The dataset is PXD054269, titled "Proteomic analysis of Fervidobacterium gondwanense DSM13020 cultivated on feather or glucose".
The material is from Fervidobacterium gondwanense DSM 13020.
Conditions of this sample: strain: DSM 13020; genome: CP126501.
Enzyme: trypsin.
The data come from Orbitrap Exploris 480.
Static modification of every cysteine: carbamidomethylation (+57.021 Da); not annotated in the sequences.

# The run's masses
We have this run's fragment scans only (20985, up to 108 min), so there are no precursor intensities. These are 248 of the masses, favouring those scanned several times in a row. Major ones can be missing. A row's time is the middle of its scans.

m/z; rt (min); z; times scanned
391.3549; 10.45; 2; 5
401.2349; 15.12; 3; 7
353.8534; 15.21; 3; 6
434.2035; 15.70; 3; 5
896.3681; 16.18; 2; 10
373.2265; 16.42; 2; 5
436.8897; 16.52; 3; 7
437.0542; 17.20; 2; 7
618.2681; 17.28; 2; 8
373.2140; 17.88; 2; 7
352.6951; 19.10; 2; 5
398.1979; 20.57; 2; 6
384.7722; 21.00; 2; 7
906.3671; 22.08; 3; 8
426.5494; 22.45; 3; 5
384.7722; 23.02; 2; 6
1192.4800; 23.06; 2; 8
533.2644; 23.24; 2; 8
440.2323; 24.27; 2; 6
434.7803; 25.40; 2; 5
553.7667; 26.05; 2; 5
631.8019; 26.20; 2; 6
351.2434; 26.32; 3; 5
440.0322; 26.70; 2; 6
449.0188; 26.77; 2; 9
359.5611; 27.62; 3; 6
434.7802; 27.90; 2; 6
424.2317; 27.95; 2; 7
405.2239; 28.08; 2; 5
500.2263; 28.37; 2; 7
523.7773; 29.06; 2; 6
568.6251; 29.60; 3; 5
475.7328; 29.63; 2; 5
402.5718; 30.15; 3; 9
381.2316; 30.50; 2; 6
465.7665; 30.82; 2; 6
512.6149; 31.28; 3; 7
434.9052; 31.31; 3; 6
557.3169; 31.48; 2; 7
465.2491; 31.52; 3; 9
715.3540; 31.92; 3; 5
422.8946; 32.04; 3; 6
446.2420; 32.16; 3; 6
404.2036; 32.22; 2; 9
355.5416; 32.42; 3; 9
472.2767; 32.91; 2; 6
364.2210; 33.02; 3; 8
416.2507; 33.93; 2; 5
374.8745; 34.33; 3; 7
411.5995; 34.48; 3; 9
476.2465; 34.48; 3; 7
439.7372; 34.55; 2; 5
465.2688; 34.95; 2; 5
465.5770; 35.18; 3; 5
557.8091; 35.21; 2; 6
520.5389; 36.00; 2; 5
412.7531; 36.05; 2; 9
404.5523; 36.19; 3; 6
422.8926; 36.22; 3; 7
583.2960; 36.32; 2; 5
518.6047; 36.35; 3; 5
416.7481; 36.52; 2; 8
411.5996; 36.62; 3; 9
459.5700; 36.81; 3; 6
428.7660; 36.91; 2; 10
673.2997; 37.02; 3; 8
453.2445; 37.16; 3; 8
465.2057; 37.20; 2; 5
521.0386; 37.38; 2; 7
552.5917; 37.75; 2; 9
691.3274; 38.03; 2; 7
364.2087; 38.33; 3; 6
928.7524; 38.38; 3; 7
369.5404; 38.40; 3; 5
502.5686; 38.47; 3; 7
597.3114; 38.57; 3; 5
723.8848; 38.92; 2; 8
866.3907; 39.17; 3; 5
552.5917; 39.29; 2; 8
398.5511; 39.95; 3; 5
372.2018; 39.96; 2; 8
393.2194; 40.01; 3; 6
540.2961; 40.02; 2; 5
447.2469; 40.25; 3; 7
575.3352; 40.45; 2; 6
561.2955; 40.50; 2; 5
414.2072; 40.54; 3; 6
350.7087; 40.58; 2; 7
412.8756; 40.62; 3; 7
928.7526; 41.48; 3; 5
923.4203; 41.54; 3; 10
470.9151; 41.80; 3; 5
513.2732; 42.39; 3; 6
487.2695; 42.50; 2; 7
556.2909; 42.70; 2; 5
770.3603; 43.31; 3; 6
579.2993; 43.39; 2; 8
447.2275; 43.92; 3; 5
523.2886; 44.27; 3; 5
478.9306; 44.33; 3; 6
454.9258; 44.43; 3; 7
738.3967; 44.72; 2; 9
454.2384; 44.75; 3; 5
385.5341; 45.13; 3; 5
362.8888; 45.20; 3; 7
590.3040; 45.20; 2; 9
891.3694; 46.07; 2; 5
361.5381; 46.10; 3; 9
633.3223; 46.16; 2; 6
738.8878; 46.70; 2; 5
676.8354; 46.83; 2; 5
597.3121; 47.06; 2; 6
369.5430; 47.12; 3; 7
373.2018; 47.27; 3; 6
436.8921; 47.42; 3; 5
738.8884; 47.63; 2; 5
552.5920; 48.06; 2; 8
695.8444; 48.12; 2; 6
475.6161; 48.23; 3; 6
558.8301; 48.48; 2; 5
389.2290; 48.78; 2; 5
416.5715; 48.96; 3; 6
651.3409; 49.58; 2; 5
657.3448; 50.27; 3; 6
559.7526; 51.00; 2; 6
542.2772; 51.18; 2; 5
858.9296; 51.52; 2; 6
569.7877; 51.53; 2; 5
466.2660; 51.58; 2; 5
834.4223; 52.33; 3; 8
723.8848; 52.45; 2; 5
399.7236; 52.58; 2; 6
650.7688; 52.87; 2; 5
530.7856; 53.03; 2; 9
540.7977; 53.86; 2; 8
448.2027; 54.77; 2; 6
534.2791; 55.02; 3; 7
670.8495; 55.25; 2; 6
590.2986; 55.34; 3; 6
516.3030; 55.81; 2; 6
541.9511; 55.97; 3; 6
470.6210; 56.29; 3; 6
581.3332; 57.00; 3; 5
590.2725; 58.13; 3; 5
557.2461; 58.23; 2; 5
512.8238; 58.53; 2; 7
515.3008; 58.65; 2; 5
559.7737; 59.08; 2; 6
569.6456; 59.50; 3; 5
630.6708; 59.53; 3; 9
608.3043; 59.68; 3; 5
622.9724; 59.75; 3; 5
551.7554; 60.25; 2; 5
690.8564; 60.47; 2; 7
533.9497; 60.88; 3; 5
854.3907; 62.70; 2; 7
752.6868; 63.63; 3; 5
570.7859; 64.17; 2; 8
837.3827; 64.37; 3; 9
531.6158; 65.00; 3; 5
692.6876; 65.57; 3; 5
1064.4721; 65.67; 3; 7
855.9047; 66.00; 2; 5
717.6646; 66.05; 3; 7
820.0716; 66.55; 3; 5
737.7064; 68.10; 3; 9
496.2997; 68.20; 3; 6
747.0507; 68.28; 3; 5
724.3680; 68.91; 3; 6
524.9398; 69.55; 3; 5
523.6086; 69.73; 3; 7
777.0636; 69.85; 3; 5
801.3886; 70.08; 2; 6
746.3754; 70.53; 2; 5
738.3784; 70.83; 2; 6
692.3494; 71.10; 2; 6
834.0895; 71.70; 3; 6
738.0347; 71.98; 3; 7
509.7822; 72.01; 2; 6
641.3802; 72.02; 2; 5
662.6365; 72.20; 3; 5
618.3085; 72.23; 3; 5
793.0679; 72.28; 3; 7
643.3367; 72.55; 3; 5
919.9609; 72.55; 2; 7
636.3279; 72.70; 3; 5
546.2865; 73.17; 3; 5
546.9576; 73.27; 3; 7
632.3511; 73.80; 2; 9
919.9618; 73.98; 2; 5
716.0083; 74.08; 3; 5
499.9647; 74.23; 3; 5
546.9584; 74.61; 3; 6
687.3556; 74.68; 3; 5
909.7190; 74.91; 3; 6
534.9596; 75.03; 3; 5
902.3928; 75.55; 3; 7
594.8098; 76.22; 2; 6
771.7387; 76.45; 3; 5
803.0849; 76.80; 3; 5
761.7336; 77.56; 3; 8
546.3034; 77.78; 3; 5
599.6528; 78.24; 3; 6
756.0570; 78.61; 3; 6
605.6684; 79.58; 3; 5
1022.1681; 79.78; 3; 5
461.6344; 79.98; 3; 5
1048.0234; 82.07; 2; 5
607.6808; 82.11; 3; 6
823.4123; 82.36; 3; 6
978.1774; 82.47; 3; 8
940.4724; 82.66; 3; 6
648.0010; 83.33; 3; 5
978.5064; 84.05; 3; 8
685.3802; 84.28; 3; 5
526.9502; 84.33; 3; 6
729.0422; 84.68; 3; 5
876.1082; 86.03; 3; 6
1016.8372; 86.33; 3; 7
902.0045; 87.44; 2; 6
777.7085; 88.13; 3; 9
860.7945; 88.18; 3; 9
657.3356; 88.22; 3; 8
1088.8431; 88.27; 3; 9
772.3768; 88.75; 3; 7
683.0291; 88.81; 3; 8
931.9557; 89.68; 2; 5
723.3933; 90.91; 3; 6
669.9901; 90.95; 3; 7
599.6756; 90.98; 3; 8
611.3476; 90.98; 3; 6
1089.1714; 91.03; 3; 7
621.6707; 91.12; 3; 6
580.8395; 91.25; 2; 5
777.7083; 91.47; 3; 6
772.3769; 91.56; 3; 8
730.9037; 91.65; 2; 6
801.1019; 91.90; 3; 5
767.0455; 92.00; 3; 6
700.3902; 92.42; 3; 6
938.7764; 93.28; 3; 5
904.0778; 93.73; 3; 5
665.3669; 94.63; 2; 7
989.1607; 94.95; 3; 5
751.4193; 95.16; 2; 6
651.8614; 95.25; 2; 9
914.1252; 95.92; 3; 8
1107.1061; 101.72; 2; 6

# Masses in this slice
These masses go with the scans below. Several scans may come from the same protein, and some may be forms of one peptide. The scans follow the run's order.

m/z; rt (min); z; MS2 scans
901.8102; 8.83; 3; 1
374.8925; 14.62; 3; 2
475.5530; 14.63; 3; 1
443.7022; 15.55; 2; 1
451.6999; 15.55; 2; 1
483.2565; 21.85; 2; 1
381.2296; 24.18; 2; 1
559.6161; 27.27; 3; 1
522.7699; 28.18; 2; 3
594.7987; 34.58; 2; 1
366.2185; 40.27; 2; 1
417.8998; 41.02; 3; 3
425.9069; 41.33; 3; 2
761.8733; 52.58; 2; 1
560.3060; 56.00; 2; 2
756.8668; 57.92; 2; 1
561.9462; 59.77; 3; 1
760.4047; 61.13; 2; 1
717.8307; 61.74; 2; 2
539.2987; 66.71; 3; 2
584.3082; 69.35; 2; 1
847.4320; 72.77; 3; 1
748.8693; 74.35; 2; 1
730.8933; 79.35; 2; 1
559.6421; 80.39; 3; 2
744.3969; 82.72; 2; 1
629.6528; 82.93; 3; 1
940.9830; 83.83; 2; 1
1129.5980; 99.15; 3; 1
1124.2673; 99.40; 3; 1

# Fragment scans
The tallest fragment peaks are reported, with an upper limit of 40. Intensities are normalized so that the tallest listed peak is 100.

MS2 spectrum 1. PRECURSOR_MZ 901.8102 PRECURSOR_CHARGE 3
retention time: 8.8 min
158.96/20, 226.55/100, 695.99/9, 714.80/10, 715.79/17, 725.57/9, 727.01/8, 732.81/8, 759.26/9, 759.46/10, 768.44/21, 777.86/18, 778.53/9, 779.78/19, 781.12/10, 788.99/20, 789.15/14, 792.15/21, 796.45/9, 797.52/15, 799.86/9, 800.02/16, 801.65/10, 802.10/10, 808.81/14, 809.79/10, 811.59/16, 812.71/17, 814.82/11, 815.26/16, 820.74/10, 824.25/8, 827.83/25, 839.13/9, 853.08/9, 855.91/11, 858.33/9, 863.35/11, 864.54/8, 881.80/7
ID: unassigned

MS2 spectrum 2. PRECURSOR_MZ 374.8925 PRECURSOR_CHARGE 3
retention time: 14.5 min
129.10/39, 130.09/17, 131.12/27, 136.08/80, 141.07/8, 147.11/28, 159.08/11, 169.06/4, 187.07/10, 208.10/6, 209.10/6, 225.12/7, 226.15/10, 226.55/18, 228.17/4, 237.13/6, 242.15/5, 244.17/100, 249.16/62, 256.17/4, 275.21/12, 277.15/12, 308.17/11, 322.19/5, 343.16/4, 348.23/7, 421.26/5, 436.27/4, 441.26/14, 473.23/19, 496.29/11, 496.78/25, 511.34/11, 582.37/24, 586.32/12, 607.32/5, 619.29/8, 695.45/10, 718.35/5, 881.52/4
ID: LQGEIAHVKK
Match confidence: firm
Not ruled out: none
Peak identities: 129.10 [y1-H2O], 147.11 [y1], 496.78 [y9-NH3^2+], 582.37 [y5], 130.09 [y1-NH3], 441.26 [y8^2+], 275.21 [y2], 496.29 [y9-H2O^2+], 511.34 [y4], 308.17 [int. AHV], 695.45 [y6], 225.12 [b2-NH3], 348.23 [y6^2+], 242.15 [b2], 322.19 [int. IAH], 421.26 [int. IAHV], 436.27 [int. AHVK], 256.17 [y4^2+], 881.52 [y8]

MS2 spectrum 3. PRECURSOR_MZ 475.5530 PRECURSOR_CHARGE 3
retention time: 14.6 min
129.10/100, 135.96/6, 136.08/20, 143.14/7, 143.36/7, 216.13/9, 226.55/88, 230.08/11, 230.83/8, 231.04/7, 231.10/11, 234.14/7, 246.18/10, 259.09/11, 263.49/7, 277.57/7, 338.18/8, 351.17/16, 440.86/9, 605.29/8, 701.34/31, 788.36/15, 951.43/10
ID: SKEEYSPHERY
Match confidence: firm
Not ruled out: none
Peak identities: 701.34 [y5], 136.08 [imm Y], 351.17 [y5^2+], 788.36 [y6], 951.43 [y7], 216.13 [b2], 338.18 [y2]

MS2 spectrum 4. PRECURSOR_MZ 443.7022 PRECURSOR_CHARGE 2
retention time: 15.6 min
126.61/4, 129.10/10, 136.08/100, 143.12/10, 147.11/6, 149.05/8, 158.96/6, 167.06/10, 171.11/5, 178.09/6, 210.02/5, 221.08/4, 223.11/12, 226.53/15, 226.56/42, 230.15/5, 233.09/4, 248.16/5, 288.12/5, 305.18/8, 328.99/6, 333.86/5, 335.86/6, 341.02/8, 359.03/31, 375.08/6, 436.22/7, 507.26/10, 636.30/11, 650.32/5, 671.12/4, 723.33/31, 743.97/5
ID: YSEAMGTK
Match confidence: firm
Not ruled out: none
Peak identities: 136.08 [imm Y], 723.33 [y7], 223.11 [a2], 636.30 [y6], 129.10 [y1-H2O], 507.26 [y5], 305.18 [y3], 436.22 [y4], 147.11 [y1], 230.15 [y2-H2O], 288.12 [int. SEA], 248.16 [y2], 233.09 [b2-H2O]

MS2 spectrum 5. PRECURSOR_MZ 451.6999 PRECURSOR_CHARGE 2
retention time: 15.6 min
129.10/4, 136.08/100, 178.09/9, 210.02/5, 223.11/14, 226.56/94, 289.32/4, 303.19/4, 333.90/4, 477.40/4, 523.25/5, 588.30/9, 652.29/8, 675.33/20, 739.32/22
Against scan 4, the neutral mass is about 16.00 Da heavier. Moved by the same mass: that scan's y5 to 523.25, y6 to 652.29, y7 to 739.32.
ID: YSEAM(ox)GTK
Match confidence: good
Not ruled out: none
Peak identities: 136.08 [imm Y], 739.32 [y7], 675.33 [y7-CH4SO], 223.11 [a2], 652.29 [y6], 523.25 [y5], 129.10 [y1-H2O]

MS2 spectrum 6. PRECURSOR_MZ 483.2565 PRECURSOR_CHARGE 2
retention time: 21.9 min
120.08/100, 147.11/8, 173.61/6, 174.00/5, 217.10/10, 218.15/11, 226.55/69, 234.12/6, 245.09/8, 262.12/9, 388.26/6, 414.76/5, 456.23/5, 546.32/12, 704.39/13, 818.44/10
ID: FNSASAGIAK
Match confidence: firm
Not ruled out: none
Peak identities: 120.08 [imm F], 704.39 [y8], 546.32 [y6], 218.15 [y2], 818.44 [y9], 262.12 [b2], 245.09 [b2-NH3], 147.11 [y1], 388.26 [y4], 234.12 [a2]

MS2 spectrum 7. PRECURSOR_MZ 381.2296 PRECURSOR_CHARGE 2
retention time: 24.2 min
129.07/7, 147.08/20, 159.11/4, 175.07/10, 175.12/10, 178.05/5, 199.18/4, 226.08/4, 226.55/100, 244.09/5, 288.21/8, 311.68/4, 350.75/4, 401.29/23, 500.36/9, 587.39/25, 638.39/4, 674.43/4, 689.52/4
ID: SSSVILR
Match confidence: firm
Not ruled out: none
Peak identities: 587.39 [y5], 401.29 [y3], 147.08 [a2], 175.12 [y1], 175.07 [b2], 500.36 [y4], 288.21 [y2], 244.09 [b3-H2O], 674.43 [y6]

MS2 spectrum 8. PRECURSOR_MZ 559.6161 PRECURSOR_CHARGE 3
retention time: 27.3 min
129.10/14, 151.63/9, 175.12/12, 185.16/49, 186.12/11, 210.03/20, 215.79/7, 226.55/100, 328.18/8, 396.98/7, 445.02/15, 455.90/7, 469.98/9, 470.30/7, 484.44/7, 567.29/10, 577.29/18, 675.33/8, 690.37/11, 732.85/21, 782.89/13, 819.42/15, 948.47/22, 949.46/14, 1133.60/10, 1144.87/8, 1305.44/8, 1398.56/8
ID: IVDSEGKEEISTVDR
Match confidence: firm
Not ruled out: none
Peak identities: 185.16 [a2], 948.47 [y8], 732.85 [y13^2+], 577.29 [y5], 819.42 [y7], 175.12 [y1], 690.37 [y6], 567.29 [y10^2+], 1133.60 [y10], 675.33 [y12^2+]

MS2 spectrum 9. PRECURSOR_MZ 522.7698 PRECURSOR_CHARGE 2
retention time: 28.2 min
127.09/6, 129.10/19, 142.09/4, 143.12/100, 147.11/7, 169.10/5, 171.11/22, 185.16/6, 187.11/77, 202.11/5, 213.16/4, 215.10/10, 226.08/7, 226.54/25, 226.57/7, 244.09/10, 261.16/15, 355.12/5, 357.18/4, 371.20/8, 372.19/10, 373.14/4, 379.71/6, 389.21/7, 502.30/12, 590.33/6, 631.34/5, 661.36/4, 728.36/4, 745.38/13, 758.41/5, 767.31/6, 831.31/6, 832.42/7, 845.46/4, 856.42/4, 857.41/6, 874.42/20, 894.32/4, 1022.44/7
ID: GIENELQNK
Match confidence: firm
Not ruled out: none
Peak identities: 143.12 [a2], 171.11 [b2], 874.42 [y7], 129.10 [y1-H2O], 261.16 [y2], 745.38 [y6], 502.30 [y4], 244.09 [int. EN], 372.19 [y3-NH3], 371.20 [y3-H2O], 147.11 [y1], 389.21 [y3], 226.08 [int. EN-H2O], 857.41 [y7-NH3], 355.12 [int. ENE-H2O], 631.34 [y5], 728.36 [y6-NH3], 373.14 [int. ENE], 856.42 [y7-H2O], 357.18 [int. IEN]

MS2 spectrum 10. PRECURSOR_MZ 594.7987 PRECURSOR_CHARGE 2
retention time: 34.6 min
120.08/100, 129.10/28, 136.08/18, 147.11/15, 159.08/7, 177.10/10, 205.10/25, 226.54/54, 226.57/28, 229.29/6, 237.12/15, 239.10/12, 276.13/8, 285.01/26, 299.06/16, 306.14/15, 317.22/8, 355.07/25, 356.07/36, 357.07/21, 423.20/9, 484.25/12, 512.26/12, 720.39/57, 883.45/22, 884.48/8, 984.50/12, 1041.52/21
ID: FGTYSNTTGLK
Match confidence: firm
Not ruled out: none
Peak identities: 120.08 [imm F], 720.39 [y7], 129.10 [y1-H2O], 205.10 [b2], 883.45 [y8], 1041.52 [y10], 136.08 [imm Y], 147.11 [y1], 306.14 [b3], 984.50 [y9], 512.26 [y10-H2O^2+], 177.10 [a2], 317.22 [y3], 159.08 [int. GT]

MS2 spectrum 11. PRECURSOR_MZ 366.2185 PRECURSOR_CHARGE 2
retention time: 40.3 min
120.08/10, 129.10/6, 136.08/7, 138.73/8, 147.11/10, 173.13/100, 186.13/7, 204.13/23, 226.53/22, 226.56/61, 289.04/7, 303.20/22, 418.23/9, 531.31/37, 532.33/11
ID: SILDVGK
Match confidence: good
Not ruled out: none
Peak identities: 173.13 [a2], 531.31 [y5], 204.13 [y2], 303.20 [y3], 147.11 [y1], 418.23 [y4], 186.13 [y2-H2O], 129.10 [y1-H2O]

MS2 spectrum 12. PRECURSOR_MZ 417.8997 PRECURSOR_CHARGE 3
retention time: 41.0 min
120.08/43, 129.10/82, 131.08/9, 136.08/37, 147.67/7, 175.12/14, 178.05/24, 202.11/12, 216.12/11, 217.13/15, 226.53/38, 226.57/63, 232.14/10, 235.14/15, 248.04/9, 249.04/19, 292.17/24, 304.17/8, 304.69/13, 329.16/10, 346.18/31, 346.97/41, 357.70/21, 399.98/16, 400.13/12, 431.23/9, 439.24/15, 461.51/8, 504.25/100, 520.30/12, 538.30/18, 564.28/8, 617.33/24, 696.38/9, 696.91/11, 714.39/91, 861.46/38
ID: VYKFPLSANGR
Match confidence: firm
Not ruled out: none
Peak identities: 504.25 [y5], 714.39 [y7], 120.08 [imm F], 861.46 [y8], 136.08 [imm Y], 346.18 [y3], 617.33 [y6], 292.17 [int. YK], 357.70 [y7^2+], 538.30 [b4], 235.14 [a2], 175.12 [y1], 520.30 [b4-H2O], 232.14 [y2], 696.38 [y7-H2O], 431.23 [y8^2+]

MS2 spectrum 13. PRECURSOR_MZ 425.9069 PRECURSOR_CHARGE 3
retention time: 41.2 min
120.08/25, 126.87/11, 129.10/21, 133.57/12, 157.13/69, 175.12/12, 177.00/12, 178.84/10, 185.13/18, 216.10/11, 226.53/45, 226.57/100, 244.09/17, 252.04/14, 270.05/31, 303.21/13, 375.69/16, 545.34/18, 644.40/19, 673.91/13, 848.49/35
ID: ALNEGFVEIKR
Match confidence: firm
Not ruled out: none
Peak identities: 157.13 [a2], 848.49 [y7], 120.08 [imm F], 644.40 [y5], 545.34 [y4], 185.13 [b2], 244.09 [int. NE], 303.21 [y2], 175.12 [y1], 216.10 [int. NE-CO]

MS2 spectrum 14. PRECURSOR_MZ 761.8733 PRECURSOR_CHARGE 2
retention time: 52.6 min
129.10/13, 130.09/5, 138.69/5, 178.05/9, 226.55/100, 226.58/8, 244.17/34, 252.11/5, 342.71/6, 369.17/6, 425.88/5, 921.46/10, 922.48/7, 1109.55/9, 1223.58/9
ID: EGINSTSQIFSDPK
Match confidence: good
Not ruled out: none
Peak identities: 244.17 [y2], 129.10 [y1-H2O], 921.46 [y8], 1109.55 [y10], 1223.58 [y11], 130.09 [y1-NH3]

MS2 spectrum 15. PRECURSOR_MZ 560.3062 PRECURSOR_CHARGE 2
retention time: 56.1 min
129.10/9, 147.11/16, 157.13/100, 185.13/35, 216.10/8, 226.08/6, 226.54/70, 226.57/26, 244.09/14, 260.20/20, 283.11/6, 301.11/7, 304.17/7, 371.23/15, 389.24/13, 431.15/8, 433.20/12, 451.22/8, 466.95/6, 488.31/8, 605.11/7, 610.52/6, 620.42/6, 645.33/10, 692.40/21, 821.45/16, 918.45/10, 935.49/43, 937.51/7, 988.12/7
Relative to scan 13, this peptide measures about 156.10 Da lighter. Shared peaks include scan 13's b2. Shifted by that mass: scan 13's y2 to 147.11 (y1 here), y4 to 389.24 (y3 here), y5 to 488.31 (y4 here), y7 to 692.40 (y6 here).
ID: ALNEGFVEIK
Match confidence: firm
Not ruled out: none
Peak identities: 157.13 [a2], 935.49 [y8], 185.13 [b2], 692.40 [y6], 260.20 [y2], 147.11 [y1], 821.45 [y7], 371.23 [y3-H2O], 244.09 [int. NE], 389.24 [y3], 918.45 [y8-NH3], 129.10 [y1-H2O], 216.10 [int. NE-CO], 488.31 [y4], 304.17 [int. GFV], 226.08 [int. NE-H2O]

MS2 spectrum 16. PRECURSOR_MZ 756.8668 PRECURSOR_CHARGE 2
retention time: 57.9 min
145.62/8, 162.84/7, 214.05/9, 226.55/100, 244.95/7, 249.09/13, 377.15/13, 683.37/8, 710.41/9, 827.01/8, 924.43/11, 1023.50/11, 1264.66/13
ID: TM(ox)GAIVEQLYDEK
Match confidence: good
Not ruled out: none
Peak identities: 377.15 [b4], 1264.66 [y11], 249.09 [b2], 1023.50 [y8], 924.43 [y7]

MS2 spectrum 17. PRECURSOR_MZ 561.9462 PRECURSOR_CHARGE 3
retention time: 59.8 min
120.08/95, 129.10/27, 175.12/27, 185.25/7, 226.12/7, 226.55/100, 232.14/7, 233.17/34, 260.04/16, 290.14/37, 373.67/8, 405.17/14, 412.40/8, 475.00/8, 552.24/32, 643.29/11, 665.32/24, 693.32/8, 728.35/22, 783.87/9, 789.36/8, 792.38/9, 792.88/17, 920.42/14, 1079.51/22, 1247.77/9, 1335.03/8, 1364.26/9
ID: FLSEKGEEVLFDDR
Match confidence: firm
Not ruled out: none
Peak identities: 120.08 [imm F], 290.14 [y2], 233.17 [a2], 552.24 [y4], 175.12 [y1], 665.32 [y5], 1079.51 [y9], 405.17 [y3], 920.42 [b8]

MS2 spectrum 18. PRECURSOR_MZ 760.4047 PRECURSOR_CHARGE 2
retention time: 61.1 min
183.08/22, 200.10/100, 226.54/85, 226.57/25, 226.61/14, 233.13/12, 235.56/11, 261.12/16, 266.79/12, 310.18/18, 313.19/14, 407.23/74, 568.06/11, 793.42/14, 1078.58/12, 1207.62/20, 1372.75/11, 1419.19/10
ID: AQIETLADTAVPYK
Match confidence: good
Not ruled out: none
Peak identities: 200.10 [b2], 407.23 [y3], 183.08 [b2-NH3], 1207.62 [y11], 310.18 [y2], 261.12 [int. PY], 313.19 [b3], 233.13 [int. PY-CO], 1078.58 [y10]

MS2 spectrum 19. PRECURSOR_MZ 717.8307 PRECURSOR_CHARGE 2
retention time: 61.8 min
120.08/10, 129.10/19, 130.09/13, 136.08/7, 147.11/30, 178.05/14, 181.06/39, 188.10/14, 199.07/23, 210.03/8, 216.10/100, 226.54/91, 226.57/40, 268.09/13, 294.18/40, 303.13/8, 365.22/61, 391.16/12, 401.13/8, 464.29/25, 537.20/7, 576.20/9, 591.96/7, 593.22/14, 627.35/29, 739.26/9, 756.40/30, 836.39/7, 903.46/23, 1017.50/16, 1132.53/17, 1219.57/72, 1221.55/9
ID: unknown

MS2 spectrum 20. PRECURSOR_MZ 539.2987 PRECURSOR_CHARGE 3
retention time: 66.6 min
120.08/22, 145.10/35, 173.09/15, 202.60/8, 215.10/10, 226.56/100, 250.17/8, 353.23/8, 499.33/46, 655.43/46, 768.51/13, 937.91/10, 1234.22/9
ID: TAQDVADFLGVPVRK
Match confidence: good
Not ruled out: none
Peak identities: 655.43 [y6], 499.33 [y4], 145.10 [a2], 120.08 [imm F], 173.09 [b2], 768.51 [y7], 215.10 [int. DV], 353.23 [int. PVR], 250.17 [y4^2+]

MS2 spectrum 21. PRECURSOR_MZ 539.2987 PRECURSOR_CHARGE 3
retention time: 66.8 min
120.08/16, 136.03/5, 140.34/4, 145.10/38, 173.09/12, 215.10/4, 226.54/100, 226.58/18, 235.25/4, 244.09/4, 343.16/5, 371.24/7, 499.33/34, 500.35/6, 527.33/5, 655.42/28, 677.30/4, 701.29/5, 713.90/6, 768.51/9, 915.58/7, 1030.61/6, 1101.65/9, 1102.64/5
Same precursor as scan 20 and at about the same time. Recurring here: scan 20's b2, y4, y6 and y7.
ID: TAQDVADFLGVPVRK
Match confidence: firm
Not ruled out: none
Peak identities: 145.10 [a2], 499.33 [y4], 655.42 [y6], 120.08 [imm F], 173.09 [b2], 768.51 [y7], 1101.65 [y10], 915.58 [y8], 1030.61 [y9], 713.90 [y13-NH3^2+], 244.09 [int. QD], 215.10 [int. DV]

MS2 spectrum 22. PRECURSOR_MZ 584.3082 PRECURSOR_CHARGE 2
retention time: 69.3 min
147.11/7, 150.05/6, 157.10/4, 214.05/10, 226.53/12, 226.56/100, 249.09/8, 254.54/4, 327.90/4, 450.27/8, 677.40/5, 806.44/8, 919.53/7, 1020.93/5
ID: TM(ox)LENIGFVK
Match confidence: firm
Not ruled out: none
Peak identities: 450.27 [y4], 249.09 [b2], 806.44 [y7], 147.11 [y1], 919.53 [y8], 677.40 [y6]

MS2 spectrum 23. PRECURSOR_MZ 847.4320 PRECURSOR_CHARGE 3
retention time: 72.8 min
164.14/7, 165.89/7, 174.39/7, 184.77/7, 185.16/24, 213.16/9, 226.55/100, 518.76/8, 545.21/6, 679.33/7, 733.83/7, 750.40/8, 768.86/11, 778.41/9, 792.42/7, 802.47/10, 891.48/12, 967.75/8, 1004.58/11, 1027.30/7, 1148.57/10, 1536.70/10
ID: IVELADHILPYEDDDVADEIKK
Match confidence: tentative
Not ruled out: none
Peak identities: 185.16 [a2], 891.48 [b8], 768.86 [y13^2+], 1004.58 [b9], 1536.70 [y13], 802.47 [y7], 213.16 [b2], 778.41 [b7]

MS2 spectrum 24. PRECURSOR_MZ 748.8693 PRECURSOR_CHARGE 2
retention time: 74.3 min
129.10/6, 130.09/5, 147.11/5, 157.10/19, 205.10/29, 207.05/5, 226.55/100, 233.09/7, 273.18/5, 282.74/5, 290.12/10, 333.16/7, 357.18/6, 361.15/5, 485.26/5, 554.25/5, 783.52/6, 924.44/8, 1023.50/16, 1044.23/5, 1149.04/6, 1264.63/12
Against scan 16, the neutral mass is about 16.00 Da lighter. Recurring here: scan 16's y7, y8 and y11. Shifted by that mass: that scan's b2 to 233.09, b4 to 361.15.
ID: TMGAIVEQLYDEK
Match confidence: firm
Not ruled out: none
Peak identities: 205.10 [a2], 1023.50 [y8], 1264.63 [y11], 290.12 [b3], 924.44 [y7], 333.16 [a4], 233.09 [b2], 357.18 [int. VEQ], 129.10 [y1-H2O], 554.25 [y4], 147.11 [y1], 130.09 [y1-NH3], 361.15 [b4]

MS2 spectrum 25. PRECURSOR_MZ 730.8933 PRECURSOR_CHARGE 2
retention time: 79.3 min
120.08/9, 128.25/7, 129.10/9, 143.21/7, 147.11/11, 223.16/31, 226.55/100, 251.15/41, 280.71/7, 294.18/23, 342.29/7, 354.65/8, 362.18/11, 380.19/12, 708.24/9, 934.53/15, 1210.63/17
ID: HLEFPITTLDFK
Match confidence: good
Not ruled out: none
Peak identities: 251.15 [b2], 223.16 [a2], 294.18 [y2], 1210.63 [y10], 934.53 [y8], 380.19 [b3], 362.18 [b3-H2O], 147.11 [y1], 120.08 [imm F], 129.10 [y1-H2O]

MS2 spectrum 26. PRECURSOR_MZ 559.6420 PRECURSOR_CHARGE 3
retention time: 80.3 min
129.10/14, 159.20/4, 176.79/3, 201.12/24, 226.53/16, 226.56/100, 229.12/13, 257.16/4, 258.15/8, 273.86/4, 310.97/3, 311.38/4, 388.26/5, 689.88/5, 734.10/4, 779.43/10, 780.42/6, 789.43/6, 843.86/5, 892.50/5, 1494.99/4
ID: VEADLEKIYEVLQK
Match confidence: good
Not ruled out: none
Peak identities: 201.12 [a2], 129.10 [y1-H2O], 229.12 [b2], 779.43 [y6], 258.15 [y2-NH3], 789.43 [y13^2+], 780.42 [y13-H2O^2+], 388.26 [y3]

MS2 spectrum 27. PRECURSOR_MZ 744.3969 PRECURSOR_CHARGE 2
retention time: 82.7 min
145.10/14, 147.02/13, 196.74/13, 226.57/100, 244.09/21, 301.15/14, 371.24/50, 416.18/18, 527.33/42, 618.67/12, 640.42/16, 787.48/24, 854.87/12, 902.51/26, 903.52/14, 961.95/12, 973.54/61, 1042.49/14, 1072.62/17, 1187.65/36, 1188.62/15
Compared with scan 20, this peptide measures about 128.10 Da lighter. Moved by the same mass: scan 20's y4 to 371.24 (y3 here), y6 to 527.33 (y5 here), y7 to 640.42 (y6 here).
ID: TAQDVADFLGVPVR
Match confidence: firm
Not ruled out: none
Peak identities: 973.54 [y9], 371.24 [y3], 527.33 [y5], 1187.65 [y11], 902.51 [y8], 787.48 [y7], 244.09 [int. QD], 416.18 [b4], 1072.62 [y10], 640.42 [y6], 301.15 [b3], 145.10 [a2]

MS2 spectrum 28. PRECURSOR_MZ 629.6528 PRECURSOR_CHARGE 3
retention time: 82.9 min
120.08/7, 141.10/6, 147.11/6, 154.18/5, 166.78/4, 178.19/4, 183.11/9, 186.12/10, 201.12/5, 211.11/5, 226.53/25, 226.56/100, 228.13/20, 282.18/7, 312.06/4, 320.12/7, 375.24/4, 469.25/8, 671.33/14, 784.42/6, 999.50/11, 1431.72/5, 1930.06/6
ID: INVEGFDLSQIMAHANK
Match confidence: good
Not ruled out: none
Peak identities: 228.13 [b2], 671.33 [y6], 999.50 [y9], 469.25 [y4], 120.08 [imm F], 320.12 [int. GFD], 784.42 [y7], 147.11 [y1], 211.11 [b2-NH3], 1431.72 [y13]

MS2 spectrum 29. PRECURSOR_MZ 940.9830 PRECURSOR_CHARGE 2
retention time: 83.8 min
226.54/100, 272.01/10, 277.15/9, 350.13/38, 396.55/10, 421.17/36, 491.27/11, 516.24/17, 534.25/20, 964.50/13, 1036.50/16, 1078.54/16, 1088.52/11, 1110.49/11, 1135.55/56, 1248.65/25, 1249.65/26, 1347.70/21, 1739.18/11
ID: SFDAIVIGGGPGGYVCAIK
Match confidence: good
Not ruled out: none
Peak identities: 1135.55 [y12], 350.13 [b3], 421.17 [b4], 1249.65 [y13 isotope], 1248.65 [y13], 1347.70 [y14], 534.25 [b5], 516.24 [b5-H2O], 1078.54 [y11], 964.50 [y9], 491.27 [y4]

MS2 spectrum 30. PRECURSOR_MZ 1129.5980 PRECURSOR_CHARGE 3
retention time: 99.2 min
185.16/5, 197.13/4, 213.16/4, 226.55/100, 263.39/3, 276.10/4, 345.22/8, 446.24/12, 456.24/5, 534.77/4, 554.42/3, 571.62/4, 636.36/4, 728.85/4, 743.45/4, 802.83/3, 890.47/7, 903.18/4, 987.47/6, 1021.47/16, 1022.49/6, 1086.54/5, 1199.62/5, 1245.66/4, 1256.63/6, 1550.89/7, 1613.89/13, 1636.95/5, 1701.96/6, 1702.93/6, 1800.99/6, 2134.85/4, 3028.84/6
ID: VIADKDDETVLGMSIVSPVATELIM(ox)EGVIAVR
Match confidence: good
Not ruled out: none
Peak identities: 1613.89 [y15], 345.22 [y3], 890.47 [y8], 987.47 [b9], 1256.63 [b12], 1199.62 [b11], 185.16 [a2], 1086.54 [b10], 534.77 [b10-H2O^2+], 743.45 [y7], 276.10 [int. GMS], 213.16 [b2], 728.85 [b14-H2O^2+]

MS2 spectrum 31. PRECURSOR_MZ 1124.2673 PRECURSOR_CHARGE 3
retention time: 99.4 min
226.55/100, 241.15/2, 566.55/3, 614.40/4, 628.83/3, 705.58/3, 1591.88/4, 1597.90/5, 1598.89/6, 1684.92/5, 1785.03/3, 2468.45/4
ID: VIADKDDETVLGMSIVSPVATELIMEGVIAVR
Match confidence: tentative
Not ruled out: none
Peak identities: 1598.89 [y15 isotope], 1597.90 [y15], 1684.92 [y16], 614.40 [y6], 628.83 [b12^2+]

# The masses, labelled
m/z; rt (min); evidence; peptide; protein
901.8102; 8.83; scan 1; unknown; -
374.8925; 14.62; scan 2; LQGEIAHVKK; -
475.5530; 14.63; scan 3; SKEEYSPHERY; proS
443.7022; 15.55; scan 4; YSEAMGTK; proS
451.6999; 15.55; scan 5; YSEAM(ox)GTK; proS
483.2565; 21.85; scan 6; FNSASAGIAK; Uncharacterized protein (A0A1M7S0B1)
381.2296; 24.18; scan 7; SSSVILR; Uncharacterized protein (A0A1M7S0B1)
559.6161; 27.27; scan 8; IVDSEGKEEISTVDR; Dihydrolipoyl dehydrogenase (A0A1M7RQX1)
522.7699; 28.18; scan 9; GIENELQNK; Uncharacterized protein (A0A1M7S0B1)
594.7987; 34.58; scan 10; FGTYSNTTGLK; Uncharacterized protein (A0A1M7S0B1)
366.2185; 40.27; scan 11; SILDVGK; Fibronectin type-III domain-containing protein (A0A1M7RTP7)
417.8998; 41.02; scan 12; VYKFPLSANGR; Dihydrolipoyl dehydrogenase (A0A1M7RQX1)
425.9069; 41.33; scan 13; ALNEGFVEIKR; proS
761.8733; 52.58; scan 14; EGINSTSQIFSDPK; Fibronectin type-III domain-containing protein (A0A1M7RTP7)
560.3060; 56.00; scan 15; ALNEGFVEIK; proS
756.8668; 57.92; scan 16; TM(ox)GAIVEQLYDEK; proS
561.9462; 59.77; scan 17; FLSEKGEEVLFDDR; proS
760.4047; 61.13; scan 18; AQIETLADTAVPYK; Uncharacterized protein (A0A1M7S0B1)
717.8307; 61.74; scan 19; unknown; -
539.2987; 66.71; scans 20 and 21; TAQDVADFLGVPVRK; proS
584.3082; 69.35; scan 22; TM(ox)LENIGFVK; Dihydrolipoyl dehydrogenase (A0A1M7RQX1)
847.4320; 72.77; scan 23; IVELADHILPYEDDDVADEIKK (uncertain); Dihydrolipoyl dehydrogenase (A0A1M7RQX1), if the peptide is right
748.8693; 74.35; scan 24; TMGAIVEQLYDEK; proS
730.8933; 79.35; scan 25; HLEFPITTLDFK; Uncharacterized protein (A0A1M7S0B1)
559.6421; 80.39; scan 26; VEADLEKIYEVLQK; proS
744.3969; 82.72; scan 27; TAQDVADFLGVPVR; proS
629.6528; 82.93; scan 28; INVEGFDLSQIMAHANK; Dihydrolipoyl dehydrogenase (A0A1M7RQX1)
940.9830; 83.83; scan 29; SFDAIVIGGGPGGYVCAIK; Dihydrolipoyl dehydrogenase (A0A1M7RQX1)
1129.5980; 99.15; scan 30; VIADKDDETVLGMSIVSPVATELIM(ox)EGVIAVR; Dihydrolipoyl dehydrogenase (A0A1M7RQX1)
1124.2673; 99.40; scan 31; VIADKDDETVLGMSIVSPVATELIMEGVIAVR (uncertain); Dihydrolipoyl dehydrogenase (A0A1M7RQX1), if the peptide is right

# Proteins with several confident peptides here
- Scans 3, 4, 5, 13, 15, 16, 17, 20, 21, 24, 26 and 27: 9 peptides of Proline--tRNA ligase (proS, A0A1M7T4W5). These scans cover residues 261-275, 416-423, 446-458, 492-505, 530-540 and 548-572 of its 572 residues.
- Scans 6, 7, 9, 10, 18 and 25: 6 peptides of Uncharacterized protein (SAMN02745226_00394, A0A1M7S0B1). These scans cover residues 39-50, 92-100, 224-240, 746-756 and 781-794 of its 830 residues.
- Scans 8, 12, 22, 28, 29 and 30: 6 peptides of Dihydrolipoyl dehydrogenase (SAMN02745226_00023, A0A1M7RQX1). These scans cover residues 2-20, 72-88, 246-260, 365-375 and 378-419 of its 455 residues. Scans 23 and 31 may belong here too.
- Scans 11 and 14: 2 peptides of Fibronectin type-III domain-containing protein (SAMN02745226_00129, A0A1M7RTP7). These scans cover residues 383-403 of its 738 residues.